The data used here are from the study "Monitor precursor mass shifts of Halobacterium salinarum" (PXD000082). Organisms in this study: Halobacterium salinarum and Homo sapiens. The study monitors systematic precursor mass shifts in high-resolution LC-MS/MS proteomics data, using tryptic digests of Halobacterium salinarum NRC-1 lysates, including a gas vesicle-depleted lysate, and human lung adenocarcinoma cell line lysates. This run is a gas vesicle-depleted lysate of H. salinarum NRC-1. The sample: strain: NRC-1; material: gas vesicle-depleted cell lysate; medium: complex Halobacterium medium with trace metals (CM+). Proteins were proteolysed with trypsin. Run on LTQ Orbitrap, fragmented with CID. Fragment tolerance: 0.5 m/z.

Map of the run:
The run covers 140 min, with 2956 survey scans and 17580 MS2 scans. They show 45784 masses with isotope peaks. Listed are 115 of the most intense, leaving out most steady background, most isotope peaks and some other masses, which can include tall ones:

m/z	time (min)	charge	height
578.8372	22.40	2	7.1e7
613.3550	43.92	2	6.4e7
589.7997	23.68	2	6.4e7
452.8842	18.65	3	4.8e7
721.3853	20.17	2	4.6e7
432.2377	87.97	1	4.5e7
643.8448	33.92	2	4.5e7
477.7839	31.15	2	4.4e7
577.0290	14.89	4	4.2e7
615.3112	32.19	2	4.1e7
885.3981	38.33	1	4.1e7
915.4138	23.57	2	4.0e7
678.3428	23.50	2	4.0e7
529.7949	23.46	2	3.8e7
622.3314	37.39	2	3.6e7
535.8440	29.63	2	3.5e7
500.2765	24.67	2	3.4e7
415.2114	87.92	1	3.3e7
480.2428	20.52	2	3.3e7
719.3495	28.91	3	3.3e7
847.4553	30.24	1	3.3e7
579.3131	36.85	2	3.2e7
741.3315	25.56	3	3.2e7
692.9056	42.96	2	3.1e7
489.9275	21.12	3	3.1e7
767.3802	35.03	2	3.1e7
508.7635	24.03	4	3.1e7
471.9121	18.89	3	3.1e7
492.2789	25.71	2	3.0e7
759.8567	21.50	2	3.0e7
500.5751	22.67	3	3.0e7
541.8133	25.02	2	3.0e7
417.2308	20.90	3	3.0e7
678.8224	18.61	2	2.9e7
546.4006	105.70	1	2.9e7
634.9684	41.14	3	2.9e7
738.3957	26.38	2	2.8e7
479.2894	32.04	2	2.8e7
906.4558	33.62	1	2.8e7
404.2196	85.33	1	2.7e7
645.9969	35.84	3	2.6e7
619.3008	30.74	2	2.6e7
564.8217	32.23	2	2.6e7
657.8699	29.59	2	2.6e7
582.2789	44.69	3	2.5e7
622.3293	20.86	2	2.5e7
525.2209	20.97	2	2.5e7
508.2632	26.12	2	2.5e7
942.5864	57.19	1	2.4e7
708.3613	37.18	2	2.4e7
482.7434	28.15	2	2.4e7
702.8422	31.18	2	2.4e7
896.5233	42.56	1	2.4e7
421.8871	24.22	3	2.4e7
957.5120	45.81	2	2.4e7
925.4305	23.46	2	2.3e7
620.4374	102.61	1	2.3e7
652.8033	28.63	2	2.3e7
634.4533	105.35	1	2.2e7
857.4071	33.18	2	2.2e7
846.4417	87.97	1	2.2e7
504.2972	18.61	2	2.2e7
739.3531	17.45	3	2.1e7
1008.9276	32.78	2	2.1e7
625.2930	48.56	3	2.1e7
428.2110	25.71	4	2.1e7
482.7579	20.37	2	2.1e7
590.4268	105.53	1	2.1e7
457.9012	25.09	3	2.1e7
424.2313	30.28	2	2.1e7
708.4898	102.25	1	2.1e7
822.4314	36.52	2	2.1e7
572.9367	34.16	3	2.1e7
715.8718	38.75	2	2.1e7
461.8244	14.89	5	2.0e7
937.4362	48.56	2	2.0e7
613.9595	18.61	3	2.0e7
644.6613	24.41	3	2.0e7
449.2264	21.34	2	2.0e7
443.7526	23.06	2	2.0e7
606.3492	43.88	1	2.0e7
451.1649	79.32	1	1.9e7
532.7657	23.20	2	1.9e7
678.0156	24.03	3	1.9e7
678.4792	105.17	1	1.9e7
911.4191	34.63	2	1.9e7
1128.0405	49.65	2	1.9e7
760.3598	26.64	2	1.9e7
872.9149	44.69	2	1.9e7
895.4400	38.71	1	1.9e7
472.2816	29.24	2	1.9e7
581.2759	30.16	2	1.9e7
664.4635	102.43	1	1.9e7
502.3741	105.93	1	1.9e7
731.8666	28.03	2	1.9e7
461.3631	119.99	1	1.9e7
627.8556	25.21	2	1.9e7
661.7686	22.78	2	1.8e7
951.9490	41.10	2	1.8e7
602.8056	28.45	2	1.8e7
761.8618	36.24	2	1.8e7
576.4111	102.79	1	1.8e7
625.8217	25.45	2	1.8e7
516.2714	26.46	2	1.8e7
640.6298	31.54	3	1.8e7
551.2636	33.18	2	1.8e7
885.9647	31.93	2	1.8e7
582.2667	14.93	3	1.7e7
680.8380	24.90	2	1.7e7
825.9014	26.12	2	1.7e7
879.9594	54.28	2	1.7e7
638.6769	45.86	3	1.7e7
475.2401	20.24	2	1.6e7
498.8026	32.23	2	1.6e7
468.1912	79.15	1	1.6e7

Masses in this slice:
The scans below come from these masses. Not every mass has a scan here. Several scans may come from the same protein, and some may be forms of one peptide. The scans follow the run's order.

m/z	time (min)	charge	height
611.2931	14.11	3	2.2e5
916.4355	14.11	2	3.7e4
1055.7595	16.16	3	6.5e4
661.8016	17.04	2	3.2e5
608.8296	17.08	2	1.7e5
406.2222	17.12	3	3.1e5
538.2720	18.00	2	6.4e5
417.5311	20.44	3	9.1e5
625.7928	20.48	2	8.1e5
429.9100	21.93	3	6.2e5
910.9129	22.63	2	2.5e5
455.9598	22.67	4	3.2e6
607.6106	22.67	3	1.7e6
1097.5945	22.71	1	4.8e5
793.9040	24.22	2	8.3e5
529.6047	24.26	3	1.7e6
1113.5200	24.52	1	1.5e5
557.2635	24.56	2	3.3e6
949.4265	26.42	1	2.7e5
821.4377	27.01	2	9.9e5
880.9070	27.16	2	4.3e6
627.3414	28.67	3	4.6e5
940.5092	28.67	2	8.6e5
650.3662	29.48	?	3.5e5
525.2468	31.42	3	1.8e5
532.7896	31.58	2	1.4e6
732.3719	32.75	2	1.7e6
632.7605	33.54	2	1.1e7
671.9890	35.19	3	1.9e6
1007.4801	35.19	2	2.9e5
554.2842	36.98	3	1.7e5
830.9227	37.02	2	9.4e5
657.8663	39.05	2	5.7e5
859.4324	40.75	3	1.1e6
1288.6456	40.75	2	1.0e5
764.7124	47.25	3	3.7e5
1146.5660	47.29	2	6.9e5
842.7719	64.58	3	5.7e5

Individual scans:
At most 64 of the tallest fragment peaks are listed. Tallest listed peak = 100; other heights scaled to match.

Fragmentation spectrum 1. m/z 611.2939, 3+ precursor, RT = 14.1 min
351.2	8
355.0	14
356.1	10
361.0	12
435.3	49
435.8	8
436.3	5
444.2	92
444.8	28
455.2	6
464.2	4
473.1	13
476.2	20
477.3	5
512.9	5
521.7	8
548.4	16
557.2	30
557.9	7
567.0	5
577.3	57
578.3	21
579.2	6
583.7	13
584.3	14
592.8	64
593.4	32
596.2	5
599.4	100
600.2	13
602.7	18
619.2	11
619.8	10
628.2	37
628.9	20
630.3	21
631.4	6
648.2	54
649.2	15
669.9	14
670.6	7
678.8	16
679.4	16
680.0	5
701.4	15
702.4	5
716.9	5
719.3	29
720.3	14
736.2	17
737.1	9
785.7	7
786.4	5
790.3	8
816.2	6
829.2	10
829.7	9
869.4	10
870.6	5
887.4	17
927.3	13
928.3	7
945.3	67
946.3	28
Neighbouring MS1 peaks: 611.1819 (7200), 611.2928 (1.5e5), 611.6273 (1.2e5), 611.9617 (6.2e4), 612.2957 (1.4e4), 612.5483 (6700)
Peak identities:
444.2,y9(2+)
945.3,b8
592.8,b11(2+)
577.3,y5
648.2,y6
435.3,y9-H2O(2+)
628.2,b12(2+)
557.2,b10(2+)
719.3,y7
946.3,b8 M+1
578.3,y5 M+1
630.3,y6-H2O
476.2,y4
887.4,y9
736.2,b14(2+)
678.8,b13(2+)
649.2,y6 M+1
720.3,y7 M+1
669.9,b13-H2O(2+)
927.3,b8-H2O
473.1,b8(2+)
583.7,b11-H2O(2+)
361.0,y3
619.2,b12-H2O(2+)
829.2,b16(2+)
790.3,y8
521.7,b9(2+)
631.4,y6-H2O M+1
816.2,b7
596.2,b5-H2O
477.3,y4 M+1
464.2,b8-H2O(2+)
Ranking:
1. EKLDQDSEPAAATDVSR (0.99)
Protein: Proteasome-activating nucleotidase 1 (pan1, Q9HRW6)

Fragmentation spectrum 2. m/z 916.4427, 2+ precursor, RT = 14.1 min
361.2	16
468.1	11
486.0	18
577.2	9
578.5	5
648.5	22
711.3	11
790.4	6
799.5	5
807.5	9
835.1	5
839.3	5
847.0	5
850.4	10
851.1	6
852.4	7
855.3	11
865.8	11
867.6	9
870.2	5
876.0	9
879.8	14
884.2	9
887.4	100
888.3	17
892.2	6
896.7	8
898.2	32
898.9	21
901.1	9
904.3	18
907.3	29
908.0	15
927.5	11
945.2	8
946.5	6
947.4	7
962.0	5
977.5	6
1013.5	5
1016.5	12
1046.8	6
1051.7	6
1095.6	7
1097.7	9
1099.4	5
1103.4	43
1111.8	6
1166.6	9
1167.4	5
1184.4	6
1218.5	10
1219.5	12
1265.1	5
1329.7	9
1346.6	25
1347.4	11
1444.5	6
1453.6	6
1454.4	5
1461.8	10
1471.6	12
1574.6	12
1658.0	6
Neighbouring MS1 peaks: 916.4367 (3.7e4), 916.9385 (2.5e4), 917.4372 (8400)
The same neutral mass as scan 1, in a different charge state and at about the same time. Shared peaks include that scan's y3, y5, y6, y8 and y9.
Peak identities:
887.4,y9
1103.4,y11
907.3,precursor-H2O(2+)
1346.6,y13
648.5,y6
888.3,y9 M+1
361.2,y3
1574.6,y15
1471.6,b14
1016.5,y10
468.1,b4-H2O
711.3,b6-H2O
1347.4,y13 M+1
1218.5,y12
577.2,y5
1166.6,b11-H2O
1095.6,b10-H2O
852.4,y16(2+)
1453.6,b14-H2O
1184.4,b11
1444.5,y14-NH3
790.4,y8
1454.4,b14-H2O M+1
Ranking:
1. EKLDQDSEPAAATDVSR (0.90)
Protein: Proteasome-activating nucleotidase 1 (pan1, Q9HRW6)

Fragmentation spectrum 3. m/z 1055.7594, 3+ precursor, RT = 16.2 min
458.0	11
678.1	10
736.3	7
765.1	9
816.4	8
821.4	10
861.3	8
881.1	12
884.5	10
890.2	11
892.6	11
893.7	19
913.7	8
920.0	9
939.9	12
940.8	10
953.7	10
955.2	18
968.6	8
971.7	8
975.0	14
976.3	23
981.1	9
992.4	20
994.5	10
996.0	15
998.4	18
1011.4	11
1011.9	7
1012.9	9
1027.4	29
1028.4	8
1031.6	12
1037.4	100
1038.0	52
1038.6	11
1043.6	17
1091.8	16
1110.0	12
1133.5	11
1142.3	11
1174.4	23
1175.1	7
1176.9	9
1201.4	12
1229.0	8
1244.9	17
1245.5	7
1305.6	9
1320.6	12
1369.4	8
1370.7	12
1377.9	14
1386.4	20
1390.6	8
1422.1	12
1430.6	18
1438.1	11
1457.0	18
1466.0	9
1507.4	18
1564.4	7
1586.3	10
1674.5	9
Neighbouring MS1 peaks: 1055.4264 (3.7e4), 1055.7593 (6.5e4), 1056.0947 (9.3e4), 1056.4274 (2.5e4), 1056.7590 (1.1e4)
Peak identities:
1174.4,b13
1430.6,b30(2+)
1457.0,b31-H2O(2+)
1091.8,b23(2+)
881.1,y9
1370.7,y14
1133.5,b24-H2O(2+)
1142.3,b24(2+)
1466.0,b31(2+)
1176.9,b25-H2O(2+)
1390.6,b15
816.4,b9
Ranking:
1. SESAPDASADATADTTSDTTTDATSSADDTATN with an M+1 precursor (0.60)
Protein: Sec-independent protein translocase proteinTatA (tatA, Q9HR94), if the peptide is right

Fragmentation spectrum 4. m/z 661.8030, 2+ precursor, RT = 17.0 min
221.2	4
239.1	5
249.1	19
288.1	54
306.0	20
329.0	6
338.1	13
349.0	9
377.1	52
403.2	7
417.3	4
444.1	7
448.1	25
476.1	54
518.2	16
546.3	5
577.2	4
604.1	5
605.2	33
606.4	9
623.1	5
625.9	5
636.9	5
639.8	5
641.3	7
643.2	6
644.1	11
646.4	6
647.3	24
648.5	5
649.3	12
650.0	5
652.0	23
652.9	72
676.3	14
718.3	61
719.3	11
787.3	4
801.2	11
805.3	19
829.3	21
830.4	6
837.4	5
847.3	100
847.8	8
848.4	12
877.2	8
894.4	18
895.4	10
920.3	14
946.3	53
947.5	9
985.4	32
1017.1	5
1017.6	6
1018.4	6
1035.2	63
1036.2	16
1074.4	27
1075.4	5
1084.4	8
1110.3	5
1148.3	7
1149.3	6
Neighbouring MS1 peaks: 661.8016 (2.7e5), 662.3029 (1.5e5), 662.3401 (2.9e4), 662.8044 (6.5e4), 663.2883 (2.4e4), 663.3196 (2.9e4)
Peak identities:
847.3,y7
652.9,precursor-H2O(2+)
1035.2,b10
718.3,y6
476.1,b5
288.1,y2
946.3,y8
377.1,b4
605.2,b6
1074.4,y10
448.1,a5
647.3,y5
829.3,y7-H2O
306.0,b3
805.3,b8
249.1,b2
1036.2,b10 M+1
518.2,y4
676.3,b7
920.3,b9
719.3,y6 M+1
349.0,a4
947.5,y8 M+1
403.2,y3
1148.3,b11
1149.3,b11 M+1
1075.4,y10 M+1
577.2,a6
787.3,b8-H2O
Ranking:
1. [Gln->pyro-Glu]-QHGAVEAEDDLR (0.99)
Protein: Replication factor A (VNG_1255C, Q9HQA2)

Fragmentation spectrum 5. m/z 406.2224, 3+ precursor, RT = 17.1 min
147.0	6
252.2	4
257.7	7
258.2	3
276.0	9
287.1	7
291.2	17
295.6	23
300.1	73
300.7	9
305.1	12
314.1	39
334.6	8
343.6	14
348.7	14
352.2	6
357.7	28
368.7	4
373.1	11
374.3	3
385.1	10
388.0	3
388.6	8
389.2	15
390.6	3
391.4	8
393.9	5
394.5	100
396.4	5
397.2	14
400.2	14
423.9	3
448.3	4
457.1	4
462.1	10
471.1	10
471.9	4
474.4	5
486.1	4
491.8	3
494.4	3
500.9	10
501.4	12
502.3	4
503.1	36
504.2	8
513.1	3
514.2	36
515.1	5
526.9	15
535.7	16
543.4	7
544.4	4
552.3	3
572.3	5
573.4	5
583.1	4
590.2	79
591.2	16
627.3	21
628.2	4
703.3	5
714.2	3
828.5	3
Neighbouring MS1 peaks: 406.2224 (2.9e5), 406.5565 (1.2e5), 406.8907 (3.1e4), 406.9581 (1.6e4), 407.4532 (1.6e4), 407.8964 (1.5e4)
Peak identities:
590.2,y5
314.1,b5(2+)
503.1,y4
514.2,b4
357.7,b6(2+)
295.6,y5(2+)
627.3,b5
535.7,b9(2+)
591.2,y5 M+1
389.2,y3
526.9,b9-H2O(2+)
348.7,b6-H2O(2+)
400.2,precursor-H2O(3+)
305.1,b5-H2O(2+)
385.1,b3
462.1,b8-H2O(2+)
471.1,b8(2+)
276.0,y2
504.2,y4 M+1
147.0,y1
352.2,y6(2+)
515.1,b4 M+1
703.3,y6
474.4,y8(2+)
572.3,y5-H2O
628.2,b5 M+1
714.2,b6
552.3,y9(2+)
Ranking:
1. IRDELSNIEK (0.99)
Protein: GTPase HflX (hflX2, A0A510N6I8)

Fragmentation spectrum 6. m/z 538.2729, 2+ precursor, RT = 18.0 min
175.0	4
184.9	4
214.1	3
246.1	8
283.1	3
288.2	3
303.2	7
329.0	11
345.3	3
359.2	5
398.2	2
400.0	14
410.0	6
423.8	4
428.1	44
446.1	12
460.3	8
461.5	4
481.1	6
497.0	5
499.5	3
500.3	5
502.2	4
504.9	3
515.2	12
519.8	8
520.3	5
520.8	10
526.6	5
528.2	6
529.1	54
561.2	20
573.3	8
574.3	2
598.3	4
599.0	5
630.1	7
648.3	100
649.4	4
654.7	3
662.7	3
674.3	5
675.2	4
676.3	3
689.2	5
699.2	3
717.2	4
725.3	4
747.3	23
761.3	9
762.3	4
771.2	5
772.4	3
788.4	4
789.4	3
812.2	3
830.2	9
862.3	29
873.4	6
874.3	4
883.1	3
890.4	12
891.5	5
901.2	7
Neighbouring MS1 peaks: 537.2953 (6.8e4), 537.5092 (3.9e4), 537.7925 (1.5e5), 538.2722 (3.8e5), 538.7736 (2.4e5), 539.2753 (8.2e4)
Peak identities:
648.3,y6
529.1,precursor-H2O(2+)
428.1,b5
862.3,y8
747.3,y7
561.2,y5
515.2,b6
446.1,y4
329.0,b4
830.2,b9
246.1,y2
873.4,a10
410.0,b5-H2O
481.1,y9(2+)
359.2,y3
689.2,a8
717.2,b8
649.4,y6 M+1
175.0,y1
214.1,b3
699.2,b8-H2O
Ranking:
1. GGVDVSDSLAR (0.99)
Protein: Type 2 DNA topoisomerase 6 subunit B (top6B, Q9HR31)

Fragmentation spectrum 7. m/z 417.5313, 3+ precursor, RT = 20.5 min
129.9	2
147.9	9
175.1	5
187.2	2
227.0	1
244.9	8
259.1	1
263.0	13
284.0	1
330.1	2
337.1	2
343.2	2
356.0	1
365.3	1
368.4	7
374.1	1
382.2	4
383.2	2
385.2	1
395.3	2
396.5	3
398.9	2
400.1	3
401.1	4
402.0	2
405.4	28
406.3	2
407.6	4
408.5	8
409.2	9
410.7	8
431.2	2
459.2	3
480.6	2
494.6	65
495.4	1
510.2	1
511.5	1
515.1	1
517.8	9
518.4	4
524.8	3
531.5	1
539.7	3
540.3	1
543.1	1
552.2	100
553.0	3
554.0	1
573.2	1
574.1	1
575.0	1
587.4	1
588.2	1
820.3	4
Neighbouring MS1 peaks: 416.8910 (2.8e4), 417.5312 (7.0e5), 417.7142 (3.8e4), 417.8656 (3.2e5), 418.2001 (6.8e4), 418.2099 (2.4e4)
Peak identities:
552.2,b10(2+)
494.6,b9(2+)
263.0,y2
147.9,y1
410.7,b7(2+)
244.9,y2-H2O
820.3,b7
129.9,y1-H2O
Ranking:
1. HALHDVFPADE (0.99)
Protein: DUF3209 family protein (VNG_1562H, Q9HPM5)

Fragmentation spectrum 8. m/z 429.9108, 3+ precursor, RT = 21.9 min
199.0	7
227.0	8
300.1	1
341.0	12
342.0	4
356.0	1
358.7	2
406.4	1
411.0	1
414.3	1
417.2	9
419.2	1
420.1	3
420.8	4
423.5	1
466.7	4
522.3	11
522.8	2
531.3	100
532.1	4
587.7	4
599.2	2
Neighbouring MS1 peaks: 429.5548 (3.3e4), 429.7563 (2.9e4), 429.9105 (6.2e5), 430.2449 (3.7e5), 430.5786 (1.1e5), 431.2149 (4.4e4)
Peak identities:
531.3,y10(2+)
522.3,y10-H2O(2+)
417.2,y8(2+)
227.0,b2
199.0,a2
466.7,y9(2+)
587.7,y11(2+)
Ranking:
1. LIEVPHPNVGGR (0.90)
Protein: Proteasome-activating nucleotidase 1 (pan1, Q9HRW6)

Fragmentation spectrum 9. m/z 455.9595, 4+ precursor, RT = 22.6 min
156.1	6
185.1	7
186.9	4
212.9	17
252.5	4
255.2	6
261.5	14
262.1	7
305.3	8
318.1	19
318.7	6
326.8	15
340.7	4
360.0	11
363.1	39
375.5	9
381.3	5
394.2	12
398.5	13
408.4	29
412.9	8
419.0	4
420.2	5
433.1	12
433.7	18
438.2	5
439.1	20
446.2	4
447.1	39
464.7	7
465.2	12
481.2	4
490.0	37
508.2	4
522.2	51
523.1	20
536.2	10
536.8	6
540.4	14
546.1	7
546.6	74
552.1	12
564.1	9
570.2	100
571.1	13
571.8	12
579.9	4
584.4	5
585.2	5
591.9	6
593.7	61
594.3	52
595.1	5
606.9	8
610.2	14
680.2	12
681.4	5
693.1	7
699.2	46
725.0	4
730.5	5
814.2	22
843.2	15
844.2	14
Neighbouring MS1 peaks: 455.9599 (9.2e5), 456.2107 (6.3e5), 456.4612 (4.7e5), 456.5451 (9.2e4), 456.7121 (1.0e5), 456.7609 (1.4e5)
Peak identities:
570.2,y16(3+)
546.6,y15(3+)
593.7,b11(2+)
522.2,y5
490.0,y9(2+)
523.1,y5 M+1
318.1,y6(2+)
843.2,b8
465.2,y4
680.2,b7
394.2,y3
433.1,y8(2+)
536.2,b10(2+)
305.3,b6(2+)
606.9,y11(2+)
185.1,b2
693.1,y13(2+)
156.1,y1
681.4,b7 M+1
340.7,b7(2+)
Ranking:
1. LADHGDAYLDDLGATHH (0.99)
Protein: DUF3209 family protein (VNG_1562H, Q9HPM5)

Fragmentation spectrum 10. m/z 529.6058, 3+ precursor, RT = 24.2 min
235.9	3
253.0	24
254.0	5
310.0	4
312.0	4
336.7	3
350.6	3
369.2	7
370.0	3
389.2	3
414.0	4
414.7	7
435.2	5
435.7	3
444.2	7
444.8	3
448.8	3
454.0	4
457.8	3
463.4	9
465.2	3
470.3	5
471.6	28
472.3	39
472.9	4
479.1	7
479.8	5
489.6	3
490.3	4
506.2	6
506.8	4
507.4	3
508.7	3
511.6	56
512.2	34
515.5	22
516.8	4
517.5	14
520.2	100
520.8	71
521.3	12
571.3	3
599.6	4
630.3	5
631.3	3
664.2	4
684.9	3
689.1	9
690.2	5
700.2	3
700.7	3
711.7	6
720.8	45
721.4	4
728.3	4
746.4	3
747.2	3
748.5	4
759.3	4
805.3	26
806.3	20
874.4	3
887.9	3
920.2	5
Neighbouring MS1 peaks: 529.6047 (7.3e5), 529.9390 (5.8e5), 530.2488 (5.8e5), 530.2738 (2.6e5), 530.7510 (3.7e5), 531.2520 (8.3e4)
Peak identities:
720.8,b12(2+)
472.3,b4
517.5,y4
630.3,y5
759.3,y6
571.3,b5
389.2,y3
Ranking:
1. GREEVEQELQEIK (0.99)
Protein: Sec-independent protein translocase proteinTatA (tatA, Q9HR94)

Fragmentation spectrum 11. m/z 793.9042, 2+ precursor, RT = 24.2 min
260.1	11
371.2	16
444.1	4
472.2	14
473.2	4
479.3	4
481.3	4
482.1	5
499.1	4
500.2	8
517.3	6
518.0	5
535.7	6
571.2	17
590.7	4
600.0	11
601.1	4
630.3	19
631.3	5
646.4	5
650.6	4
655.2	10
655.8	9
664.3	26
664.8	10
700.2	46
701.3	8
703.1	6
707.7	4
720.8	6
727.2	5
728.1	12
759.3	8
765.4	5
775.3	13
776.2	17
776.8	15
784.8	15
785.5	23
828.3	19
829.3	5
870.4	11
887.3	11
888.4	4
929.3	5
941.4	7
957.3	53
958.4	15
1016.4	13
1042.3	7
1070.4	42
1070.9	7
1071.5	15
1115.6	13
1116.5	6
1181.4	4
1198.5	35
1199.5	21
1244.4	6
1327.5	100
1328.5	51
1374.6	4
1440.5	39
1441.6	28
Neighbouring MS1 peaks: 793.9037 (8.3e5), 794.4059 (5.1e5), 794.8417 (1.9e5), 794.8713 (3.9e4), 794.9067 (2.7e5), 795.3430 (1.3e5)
The same neutral mass as scan 10, in a different charge state and at about the same time. Shared peaks include scan 10's b4, b5, b12(2+), y4, y5 and y6.
Peak identities:
1327.5,b11
957.3,b8
1328.5,b11 M+1
700.2,b6
1070.4,b9
1440.5,b12
1198.5,b10
1441.6,b12 M+1
664.3,b11(2+)
1199.5,b10 M+1
630.3,y5
828.3,b7
571.2,b5
371.2,y3-H2O or y6-H2O(2+)
958.4,b8 M+1
784.8,precursor-H2O(2+)
472.2,b4
1016.4,y8
1115.6,y9
260.1,y2
887.3,y7
870.4,y7-NH3
759.3,y6
500.2,y4-NH3
701.3,b6 M+1
1116.5,y9 M+1
720.8,b12(2+)
535.7,b9(2+)
517.3,y4
1244.4,y10
631.3,y5 M+1
829.3,b7 M+1
765.4,y12(2+)
929.3,a8
473.2,b4 M+1
1181.4,b10-NH3
888.4,y7 M+1
Ranking:
1. GREEVEQELQEIK (0.99)
Protein: Sec-independent protein translocase proteinTatA (tatA, Q9HR94)

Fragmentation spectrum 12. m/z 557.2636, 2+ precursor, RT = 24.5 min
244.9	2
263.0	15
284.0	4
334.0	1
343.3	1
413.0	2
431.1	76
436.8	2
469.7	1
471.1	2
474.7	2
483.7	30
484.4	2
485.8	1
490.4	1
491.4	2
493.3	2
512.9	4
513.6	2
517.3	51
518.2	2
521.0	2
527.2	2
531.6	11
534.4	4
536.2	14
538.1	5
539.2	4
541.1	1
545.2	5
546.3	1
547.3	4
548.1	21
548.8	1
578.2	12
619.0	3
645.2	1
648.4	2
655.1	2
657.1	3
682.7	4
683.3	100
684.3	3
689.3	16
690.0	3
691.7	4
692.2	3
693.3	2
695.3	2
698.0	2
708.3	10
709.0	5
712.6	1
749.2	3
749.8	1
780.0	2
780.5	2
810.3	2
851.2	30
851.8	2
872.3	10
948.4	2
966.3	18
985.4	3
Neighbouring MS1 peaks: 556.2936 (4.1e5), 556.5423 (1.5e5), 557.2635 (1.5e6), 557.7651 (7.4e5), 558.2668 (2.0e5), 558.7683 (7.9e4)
Compared with scan 7, this peptide measures about 137.06 Da lighter. Recurring here: that scan's y2. Shifted by that mass, divided by the ion's charge: scan 7's b7 to 683.3 (b6 here), b10(2+) to 483.7 (b9(2+) here).
Peak identities:
683.3,b6
431.1,y4
483.7,b9(2+)
851.2,b8
548.1,precursor-H2O(2+)
966.3,b9
263.0,y2
536.2,b5
578.2,y5
684.3,b6 M+1
244.9,y2-H2O
Ranking:
1. ALHDVFPADE (0.99)
Protein: DUF3209 family protein (VNG_1562H, Q9HPM5)

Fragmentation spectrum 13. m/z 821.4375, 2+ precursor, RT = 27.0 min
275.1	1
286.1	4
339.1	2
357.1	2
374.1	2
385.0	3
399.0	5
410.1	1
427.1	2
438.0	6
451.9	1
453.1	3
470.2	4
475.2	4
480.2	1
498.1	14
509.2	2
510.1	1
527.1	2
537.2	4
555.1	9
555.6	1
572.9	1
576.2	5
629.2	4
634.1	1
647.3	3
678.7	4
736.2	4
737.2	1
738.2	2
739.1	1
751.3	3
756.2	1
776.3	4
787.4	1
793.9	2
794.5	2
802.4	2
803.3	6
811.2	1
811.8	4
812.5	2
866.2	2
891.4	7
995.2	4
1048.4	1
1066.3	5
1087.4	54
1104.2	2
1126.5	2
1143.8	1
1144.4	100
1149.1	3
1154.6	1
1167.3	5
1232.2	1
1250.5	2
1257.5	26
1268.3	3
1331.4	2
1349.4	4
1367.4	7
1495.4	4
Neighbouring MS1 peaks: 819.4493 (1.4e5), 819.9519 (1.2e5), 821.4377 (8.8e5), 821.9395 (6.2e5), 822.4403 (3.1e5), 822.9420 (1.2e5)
Peak identities:
1144.4,y11
1087.4,y10
1257.5,y12
498.1,b5
555.1,b6
891.4,y8
1367.4,b14
1066.3,b11
576.2,y5
1167.3,b12
470.2,a5
475.2,y4
736.2,y14(2+)
1495.4,b15
286.1,b3
776.3,y7
995.2,b10
678.7,y13(2+)
537.2,b6-H2O
385.0,b4
751.3,b8
647.3,y6
1268.3,b13
Ranking:
1. VADVLGPVDEATTVQK (0.99)
Protein: Type 2 DNA topoisomerase 6 subunit B (top6B, Q9HR31)

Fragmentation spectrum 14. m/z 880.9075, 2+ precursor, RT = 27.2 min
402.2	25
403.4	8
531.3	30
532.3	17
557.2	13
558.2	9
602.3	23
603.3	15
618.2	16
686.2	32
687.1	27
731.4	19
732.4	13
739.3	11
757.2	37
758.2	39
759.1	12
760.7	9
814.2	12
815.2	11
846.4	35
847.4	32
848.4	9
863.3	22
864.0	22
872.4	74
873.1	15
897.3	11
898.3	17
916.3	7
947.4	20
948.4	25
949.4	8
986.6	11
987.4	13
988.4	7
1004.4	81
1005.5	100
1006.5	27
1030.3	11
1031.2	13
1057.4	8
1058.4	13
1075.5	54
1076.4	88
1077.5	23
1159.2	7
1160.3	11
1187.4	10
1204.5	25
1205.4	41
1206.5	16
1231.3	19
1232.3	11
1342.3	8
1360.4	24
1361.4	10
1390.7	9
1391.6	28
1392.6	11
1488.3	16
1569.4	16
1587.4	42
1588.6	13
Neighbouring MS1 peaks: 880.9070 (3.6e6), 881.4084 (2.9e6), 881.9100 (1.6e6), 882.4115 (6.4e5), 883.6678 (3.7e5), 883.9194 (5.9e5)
Peak identities: no ion series assigned
Ranking: no peptide assigned

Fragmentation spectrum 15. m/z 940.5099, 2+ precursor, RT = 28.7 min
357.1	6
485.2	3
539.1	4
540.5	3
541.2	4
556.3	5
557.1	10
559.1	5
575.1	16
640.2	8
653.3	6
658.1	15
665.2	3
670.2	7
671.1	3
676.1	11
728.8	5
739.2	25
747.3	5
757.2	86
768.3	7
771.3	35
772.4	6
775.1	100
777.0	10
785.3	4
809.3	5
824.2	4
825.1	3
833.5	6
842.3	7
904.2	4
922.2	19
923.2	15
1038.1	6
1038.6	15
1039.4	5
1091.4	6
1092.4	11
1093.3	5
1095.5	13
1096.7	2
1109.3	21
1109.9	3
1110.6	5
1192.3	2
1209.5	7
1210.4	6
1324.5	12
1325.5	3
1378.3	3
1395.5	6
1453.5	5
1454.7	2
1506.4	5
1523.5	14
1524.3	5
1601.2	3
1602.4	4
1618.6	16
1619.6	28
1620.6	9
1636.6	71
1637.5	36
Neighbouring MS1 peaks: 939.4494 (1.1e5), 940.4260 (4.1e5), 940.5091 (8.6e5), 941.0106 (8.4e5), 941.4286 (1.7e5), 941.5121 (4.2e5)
Peak identities:
757.2,a7
1636.6,b16
1637.5,b16 M+1
771.3,y7
1619.6,b16-NH3
1109.3,b11
922.2,b9-NH3
1618.6,b16-H2O
1038.6,y10
1523.5,b15
1095.5,y11
1324.5,y13 or b13
1092.4,b11-NH3
777.0,y15(2+)
1620.6,b16-NH3 M+1
842.3,b8
670.2,y6
1209.5,y12
357.1,y3
833.5,y16(2+)
1210.4,b12
772.4,y7 M+1
1091.4,b11-H2O
1395.5,b14
1524.3,b15 M+1
1039.4,y10 M+1
1093.3,b11-NH3 M+1
1453.5,y14
785.3,b7
824.2,b8-H2O
485.2,y4
1454.7,y14 M+1
Ranking:
1. TLIVEDNGPGITNAQIPK (0.99)
Protein: Type 2 DNA topoisomerase 6 subunit B (top6B, Q9HR31)

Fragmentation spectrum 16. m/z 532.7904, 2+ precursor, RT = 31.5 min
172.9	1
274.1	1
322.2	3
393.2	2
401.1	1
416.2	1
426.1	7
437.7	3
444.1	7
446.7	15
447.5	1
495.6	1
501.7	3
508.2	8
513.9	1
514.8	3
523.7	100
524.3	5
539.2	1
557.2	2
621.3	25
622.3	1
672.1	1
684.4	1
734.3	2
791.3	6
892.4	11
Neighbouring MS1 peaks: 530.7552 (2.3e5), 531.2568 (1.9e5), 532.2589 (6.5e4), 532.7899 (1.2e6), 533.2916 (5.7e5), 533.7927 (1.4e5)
Peak identities:
523.7,precursor-H2O(2+)
621.3,y5
446.7,y8(2+)
892.4,y8
508.2,y4
426.1,b5-H2O
444.1,b5
791.3,y7
437.7,y8-H2O(2+)
322.2,y2
734.3,y6
557.2,b6
393.2,y3
622.3,y5 M+1
539.2,b6-H2O
Ranking:
1. TATGIIDAFR (0.99)
Protein: Type 2 DNA topoisomerase 6 subunit B (top6B, Q9HR31)

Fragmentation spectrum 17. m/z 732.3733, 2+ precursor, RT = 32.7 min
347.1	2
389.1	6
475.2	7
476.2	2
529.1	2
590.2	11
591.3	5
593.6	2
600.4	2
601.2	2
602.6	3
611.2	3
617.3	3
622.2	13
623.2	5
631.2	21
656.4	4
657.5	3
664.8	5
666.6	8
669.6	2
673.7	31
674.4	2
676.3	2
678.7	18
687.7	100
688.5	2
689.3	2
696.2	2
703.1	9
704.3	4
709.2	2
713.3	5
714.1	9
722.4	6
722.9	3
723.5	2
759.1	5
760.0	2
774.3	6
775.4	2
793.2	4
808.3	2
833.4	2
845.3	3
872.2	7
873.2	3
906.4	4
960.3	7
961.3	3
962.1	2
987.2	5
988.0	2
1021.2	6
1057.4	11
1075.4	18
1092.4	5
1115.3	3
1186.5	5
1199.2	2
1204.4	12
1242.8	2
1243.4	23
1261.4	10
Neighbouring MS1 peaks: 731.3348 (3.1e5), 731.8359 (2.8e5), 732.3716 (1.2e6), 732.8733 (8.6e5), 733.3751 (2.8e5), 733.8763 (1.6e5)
Peak identities:
687.7,b13(2+)
1243.4,b12-H2O
631.2,b12(2+)
1075.4,b10
622.2,b12-H2O(2+)
1204.4,b11
1057.4,b10-H2O
1261.4,b12
389.1,y4
1092.4,y11
1186.5,b11-H2O
906.4,y9
611.2,y12(2+)
808.3,b7
Ranking:
1. ELEGELHGPIEGLA (0.99)
Protein: DUF3209 family protein (VNG_1562H, Q9HPM5)

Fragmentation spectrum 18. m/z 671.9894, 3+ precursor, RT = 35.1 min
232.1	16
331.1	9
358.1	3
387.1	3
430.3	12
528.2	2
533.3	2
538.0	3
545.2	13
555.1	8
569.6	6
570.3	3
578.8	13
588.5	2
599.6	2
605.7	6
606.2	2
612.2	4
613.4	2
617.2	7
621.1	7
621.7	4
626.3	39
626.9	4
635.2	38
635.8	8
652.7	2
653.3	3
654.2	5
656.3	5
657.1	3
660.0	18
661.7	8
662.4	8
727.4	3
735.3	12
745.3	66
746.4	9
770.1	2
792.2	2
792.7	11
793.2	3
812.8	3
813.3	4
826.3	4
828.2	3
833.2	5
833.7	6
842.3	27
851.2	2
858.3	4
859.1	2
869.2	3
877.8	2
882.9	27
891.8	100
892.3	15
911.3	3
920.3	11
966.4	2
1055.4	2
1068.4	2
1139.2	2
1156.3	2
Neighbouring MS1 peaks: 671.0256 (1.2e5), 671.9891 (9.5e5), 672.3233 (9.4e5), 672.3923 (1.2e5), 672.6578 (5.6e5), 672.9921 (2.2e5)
Peak identities:
891.8,b17(2+)
745.3,y7
626.3,b12-H2O(2+)
635.2,b12(2+)
882.9,b17-H2O(2+)
842.3,b16(2+) or y16(2+)
232.1,y2
545.2,y5
578.8,b11(2+)
430.3,y4
735.3,b14(2+)
920.3,b18(2+)
792.7,b15(2+)
331.1,y3
746.4,y7 M+1
656.3,y6-H2O
727.4,y7-H2O
1055.4,b10
Ranking:
1. EAMDHSVVADTIAEDVVGR (0.99)
Protein: Replication factor A (VNG_1255C, Q9HQA2)

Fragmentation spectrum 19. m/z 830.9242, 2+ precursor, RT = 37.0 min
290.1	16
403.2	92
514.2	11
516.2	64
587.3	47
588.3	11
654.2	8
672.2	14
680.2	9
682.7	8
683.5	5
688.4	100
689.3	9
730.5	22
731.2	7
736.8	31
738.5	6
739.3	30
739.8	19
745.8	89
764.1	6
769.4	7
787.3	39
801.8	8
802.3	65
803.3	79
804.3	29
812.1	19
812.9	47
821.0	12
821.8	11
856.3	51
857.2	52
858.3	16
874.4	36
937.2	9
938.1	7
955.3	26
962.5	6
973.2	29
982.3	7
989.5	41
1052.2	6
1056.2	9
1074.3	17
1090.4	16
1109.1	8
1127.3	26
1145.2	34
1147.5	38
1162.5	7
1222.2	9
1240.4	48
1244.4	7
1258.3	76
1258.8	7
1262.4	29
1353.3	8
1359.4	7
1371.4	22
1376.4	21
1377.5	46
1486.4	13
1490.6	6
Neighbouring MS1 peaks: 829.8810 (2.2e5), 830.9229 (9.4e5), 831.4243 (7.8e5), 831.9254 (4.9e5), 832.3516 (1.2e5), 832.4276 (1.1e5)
Peak identities:
688.4,y6
403.2,y3
745.8,y14(2+)
516.2,y4
856.3,b9-H2O
587.3,y5
1377.5,y13
989.5,y9
787.3,b8 or y7
1147.5,y11
874.4,y8
1145.2,b12
973.2,b10
1262.4,y12
1127.3,b12-H2O
955.3,b10-H2O
1371.4,b14
1074.3,b11
1090.4,y10
290.1,y2
672.2,b7
1486.4,b15
514.2,b5
588.3,y5 M+1
680.2,y13-H2O(2+)
689.3,y6 M+1
1056.2,b11-H2O
654.2,b7-H2O
1359.4,y13-H2O
1244.4,y12-H2O
1490.6,y14
Ranking:
1. AVLDDGTDSVTAILDR (0.99)
Protein: Replication factor A (VNG_1255C, Q9HQA2)

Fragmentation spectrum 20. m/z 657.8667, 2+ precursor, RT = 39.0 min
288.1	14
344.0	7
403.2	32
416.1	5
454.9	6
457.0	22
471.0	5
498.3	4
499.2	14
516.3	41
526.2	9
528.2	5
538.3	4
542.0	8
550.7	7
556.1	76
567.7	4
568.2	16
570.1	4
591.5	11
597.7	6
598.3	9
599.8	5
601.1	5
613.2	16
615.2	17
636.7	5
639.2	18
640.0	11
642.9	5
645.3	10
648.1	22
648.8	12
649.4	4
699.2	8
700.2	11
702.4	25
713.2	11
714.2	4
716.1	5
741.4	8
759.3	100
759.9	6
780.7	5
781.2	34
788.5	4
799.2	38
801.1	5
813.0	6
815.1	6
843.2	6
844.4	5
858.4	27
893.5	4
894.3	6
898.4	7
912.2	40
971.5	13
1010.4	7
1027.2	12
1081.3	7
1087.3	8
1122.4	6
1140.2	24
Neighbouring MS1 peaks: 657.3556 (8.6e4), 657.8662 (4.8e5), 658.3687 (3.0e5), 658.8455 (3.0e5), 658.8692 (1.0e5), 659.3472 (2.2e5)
Peak identities:
759.3,y7
556.1,b5
516.3,y4
912.2,b9
799.2,b8
781.2,b8-H2O
403.2,y3
858.4,y8
702.4,y6
1140.2,b11
457.0,b4
615.2,y5
613.2,b6
288.1,y2
499.2,y4-NH3
971.5,y9
648.8,precursor-H2O(2+)
1027.2,b10
700.2,b7
598.3,y5-NH3
344.0,b3
550.7,y10(2+)
1122.4,b11-H2O
894.3,b9-H2O
528.2,a5
538.3,b5-H2O
498.3,y4-H2O
Ranking:
1. DVELVGSVIDIR (0.99)
Protein: Replication factor A (VNG_1255C, Q9HQA2)

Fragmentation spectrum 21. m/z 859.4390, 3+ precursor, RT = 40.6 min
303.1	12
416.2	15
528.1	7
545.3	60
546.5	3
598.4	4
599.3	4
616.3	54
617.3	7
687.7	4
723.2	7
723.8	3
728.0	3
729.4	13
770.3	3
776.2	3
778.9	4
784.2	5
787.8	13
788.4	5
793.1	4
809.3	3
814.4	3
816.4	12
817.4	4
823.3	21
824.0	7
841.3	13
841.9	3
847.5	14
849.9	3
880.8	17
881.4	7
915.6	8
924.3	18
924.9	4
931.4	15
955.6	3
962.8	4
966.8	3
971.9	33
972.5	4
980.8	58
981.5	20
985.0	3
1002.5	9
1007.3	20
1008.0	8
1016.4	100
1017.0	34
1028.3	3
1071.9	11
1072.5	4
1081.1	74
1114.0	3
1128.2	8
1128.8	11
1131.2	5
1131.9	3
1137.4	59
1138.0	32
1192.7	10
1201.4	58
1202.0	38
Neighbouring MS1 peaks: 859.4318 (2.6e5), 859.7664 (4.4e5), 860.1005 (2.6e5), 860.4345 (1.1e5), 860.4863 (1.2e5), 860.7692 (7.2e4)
Peak identities:
1016.4,b20(2+)
1081.1,b21(2+)
545.3,y4
1137.4,b22(2+)
980.8,b19(2+)
1201.4,b23(2+)
616.3,y5
971.9,b19-H2O(2+)
823.3,b16(2+)
924.3,b18(2+)
880.8,b17(2+)
416.2,y3
931.4,y8
847.5,y16-H2O(2+)
729.4,y6
787.8,b15(2+)
816.4,y7
303.1,y2
1071.9,b21-H2O(2+)
1192.7,b23-H2O(2+)
1002.5,y9
617.3,y5 M+1
723.2,b14(2+)
599.3,y5-NH3
687.7,b13(2+)
817.4,y7 M+1
814.4,b16-H2O(2+)
546.5,y4 M+1
Ranking:
1. ELEGELHGPIEGLAEADSLAELQR (0.90)
Protein: DUF3209 family protein (VNG_1562H, Q9HPM5)

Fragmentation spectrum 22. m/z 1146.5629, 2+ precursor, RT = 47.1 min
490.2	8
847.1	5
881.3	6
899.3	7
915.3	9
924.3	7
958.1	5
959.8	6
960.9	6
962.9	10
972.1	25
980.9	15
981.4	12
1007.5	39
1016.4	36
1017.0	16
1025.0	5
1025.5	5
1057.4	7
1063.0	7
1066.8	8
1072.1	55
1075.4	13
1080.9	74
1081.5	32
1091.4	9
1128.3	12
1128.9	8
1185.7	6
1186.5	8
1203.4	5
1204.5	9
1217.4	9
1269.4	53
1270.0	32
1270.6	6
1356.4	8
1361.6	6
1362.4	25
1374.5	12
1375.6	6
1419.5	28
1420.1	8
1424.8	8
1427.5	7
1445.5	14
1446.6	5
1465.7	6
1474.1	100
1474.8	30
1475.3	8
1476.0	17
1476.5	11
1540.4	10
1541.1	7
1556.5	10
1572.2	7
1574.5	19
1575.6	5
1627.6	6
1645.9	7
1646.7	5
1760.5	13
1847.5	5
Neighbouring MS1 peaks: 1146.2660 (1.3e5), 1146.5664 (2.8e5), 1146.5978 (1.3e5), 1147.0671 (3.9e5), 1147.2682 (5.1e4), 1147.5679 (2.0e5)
Compared with scan 21, this peptide measures about 284.18 Da lighter. Recurring here: scan 21's b18(2+), b19(2+) and b21(2+).
Peak identities:
1080.9,b21(2+)
1007.5,b20-H2O(2+)
1016.4,b20(2+) or y20-H2O(2+)
1574.5,b15
980.9,b19(2+)
1445.5,b14
1760.5,b17
1075.4,b10
1374.5,b13
1556.5,b15-H2O
1204.5,b11
1217.4,y12
1356.4,b13-H2O
1186.5,b11-H2O
924.3,b18(2+)
1057.4,b10-H2O
1645.9,b16
960.9,y19(2+)
1627.6,b16-H2O
1375.6,b13 M+1
1025.5,y20(2+)
1575.6,b15 M+1
1446.6,b14 M+1
Ranking:
1. ELEGELHGPIEGLAEADSLAEL (0.99)
Protein: DUF3209 family protein (VNG_1562H, Q9HPM5)

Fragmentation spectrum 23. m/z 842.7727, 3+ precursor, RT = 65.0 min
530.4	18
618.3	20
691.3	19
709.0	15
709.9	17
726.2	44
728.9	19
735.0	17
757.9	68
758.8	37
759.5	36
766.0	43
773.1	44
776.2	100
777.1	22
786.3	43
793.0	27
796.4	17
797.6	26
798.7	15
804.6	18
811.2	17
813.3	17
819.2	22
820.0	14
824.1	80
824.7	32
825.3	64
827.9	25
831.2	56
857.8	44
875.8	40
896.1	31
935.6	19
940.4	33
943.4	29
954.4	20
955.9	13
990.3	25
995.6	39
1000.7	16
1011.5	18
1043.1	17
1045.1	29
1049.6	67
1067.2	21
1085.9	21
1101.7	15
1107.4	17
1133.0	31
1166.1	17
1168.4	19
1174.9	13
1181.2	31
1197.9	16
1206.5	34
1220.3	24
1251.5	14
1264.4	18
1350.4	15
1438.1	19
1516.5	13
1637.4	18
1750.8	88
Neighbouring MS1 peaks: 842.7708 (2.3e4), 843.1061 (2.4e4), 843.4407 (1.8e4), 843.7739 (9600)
Peak identities: no ion series assigned
Ranking: no reliable match

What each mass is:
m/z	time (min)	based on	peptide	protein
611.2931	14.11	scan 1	EKLDQDSEPAAATDVSR	pan1
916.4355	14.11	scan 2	EKLDQDSEPAAATDVSR	pan1
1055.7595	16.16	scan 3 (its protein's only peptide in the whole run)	SESAPDASADATADTTSDTTTDATSSADDTATN with an M+1 precursor (uncertain)	tatA, if the peptide is right (rests on one peptide)
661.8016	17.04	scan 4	[Gln->pyro-Glu]-QHGAVEAEDDLR	Replication factor A (Q9HQA2)
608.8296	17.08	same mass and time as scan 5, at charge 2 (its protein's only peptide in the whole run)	IRDELSNIEK	hflX2 (rests on one peptide)
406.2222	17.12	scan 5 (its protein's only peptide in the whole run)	IRDELSNIEK	hflX2 (rests on one peptide)
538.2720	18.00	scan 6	GGVDVSDSLAR	top6B
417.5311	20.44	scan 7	HALHDVFPADE	DUF3209 family protein (Q9HPM5)
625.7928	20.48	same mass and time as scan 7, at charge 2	HALHDVFPADE	DUF3209 family protein (Q9HPM5)
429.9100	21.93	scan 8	LIEVPHPNVGGR	pan1
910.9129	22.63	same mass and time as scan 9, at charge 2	LADHGDAYLDDLGATHH	DUF3209 family protein (Q9HPM5)
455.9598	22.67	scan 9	LADHGDAYLDDLGATHH	DUF3209 family protein (Q9HPM5)
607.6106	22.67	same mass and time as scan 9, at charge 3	LADHGDAYLDDLGATHH	DUF3209 family protein (Q9HPM5)
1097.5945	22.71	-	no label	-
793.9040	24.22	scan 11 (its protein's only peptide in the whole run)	GREEVEQELQEIK	tatA (rests on one peptide)
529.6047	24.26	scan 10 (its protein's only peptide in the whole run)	GREEVEQELQEIK	tatA (rests on one peptide)
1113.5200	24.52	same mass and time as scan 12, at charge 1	ALHDVFPADE	DUF3209 family protein (Q9HPM5)
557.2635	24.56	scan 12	ALHDVFPADE	DUF3209 family protein (Q9HPM5)
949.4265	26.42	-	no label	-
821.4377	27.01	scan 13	VADVLGPVDEATTVQK	top6B
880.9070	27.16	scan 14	no label	-
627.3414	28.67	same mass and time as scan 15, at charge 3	TLIVEDNGPGITNAQIPK	top6B
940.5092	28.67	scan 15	TLIVEDNGPGITNAQIPK	top6B
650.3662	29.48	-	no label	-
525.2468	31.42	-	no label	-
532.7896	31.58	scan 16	TATGIIDAFR	top6B
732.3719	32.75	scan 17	ELEGELHGPIEGLA	DUF3209 family protein (Q9HPM5)
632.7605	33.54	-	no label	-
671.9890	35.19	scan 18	EAMDHSVVADTIAEDVVGR	Replication factor A (Q9HQA2)
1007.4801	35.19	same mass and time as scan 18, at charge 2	EAMDHSVVADTIAEDVVGR	Replication factor A (Q9HQA2)
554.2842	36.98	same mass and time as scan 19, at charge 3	AVLDDGTDSVTAILDR	Replication factor A (Q9HQA2)
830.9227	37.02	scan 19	AVLDDGTDSVTAILDR	Replication factor A (Q9HQA2)
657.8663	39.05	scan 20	DVELVGSVIDIR	Replication factor A (Q9HQA2)
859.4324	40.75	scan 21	ELEGELHGPIEGLAEADSLAELQR	DUF3209 family protein (Q9HPM5)
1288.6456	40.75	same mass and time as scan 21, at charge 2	ELEGELHGPIEGLAEADSLAELQR	DUF3209 family protein (Q9HPM5)
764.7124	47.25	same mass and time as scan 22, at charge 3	ELEGELHGPIEGLAEADSLAEL	DUF3209 family protein (Q9HPM5)
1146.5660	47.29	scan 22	ELEGELHGPIEGLAEADSLAEL	DUF3209 family protein (Q9HPM5)
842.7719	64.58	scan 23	no label	-

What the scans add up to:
- Scans 1, 2 and 8: 2 peptides of Proteasome-activating nucleotidase 1 (pan1, Q9HRW6). These scans cover residues 313-324 and 387-403 of its 406 residues.
- Scans 4, 18, 19 and 20: 4 peptides of Replication factor A (VNG_1255C, Q9HQA2). These scans cover residues 317-328, 351-362, 365-380 and 400-418 of its 460 residues.
- Scans 6, 13, 15 and 16: 4 peptides of Type 2 DNA topoisomerase 6 subunit B (top6B, Q9HR31). These scans cover residues 84-101, 285-294, 390-405 and 691-701 of its 804 residues.
- Scans 7, 9, 12, 17, 21 and 22: 6 peptides of DUF3209 family protein (VNG_1562H, Q9HPM5). These scans cover residues 31-54 and 97-123 of its 123 residues.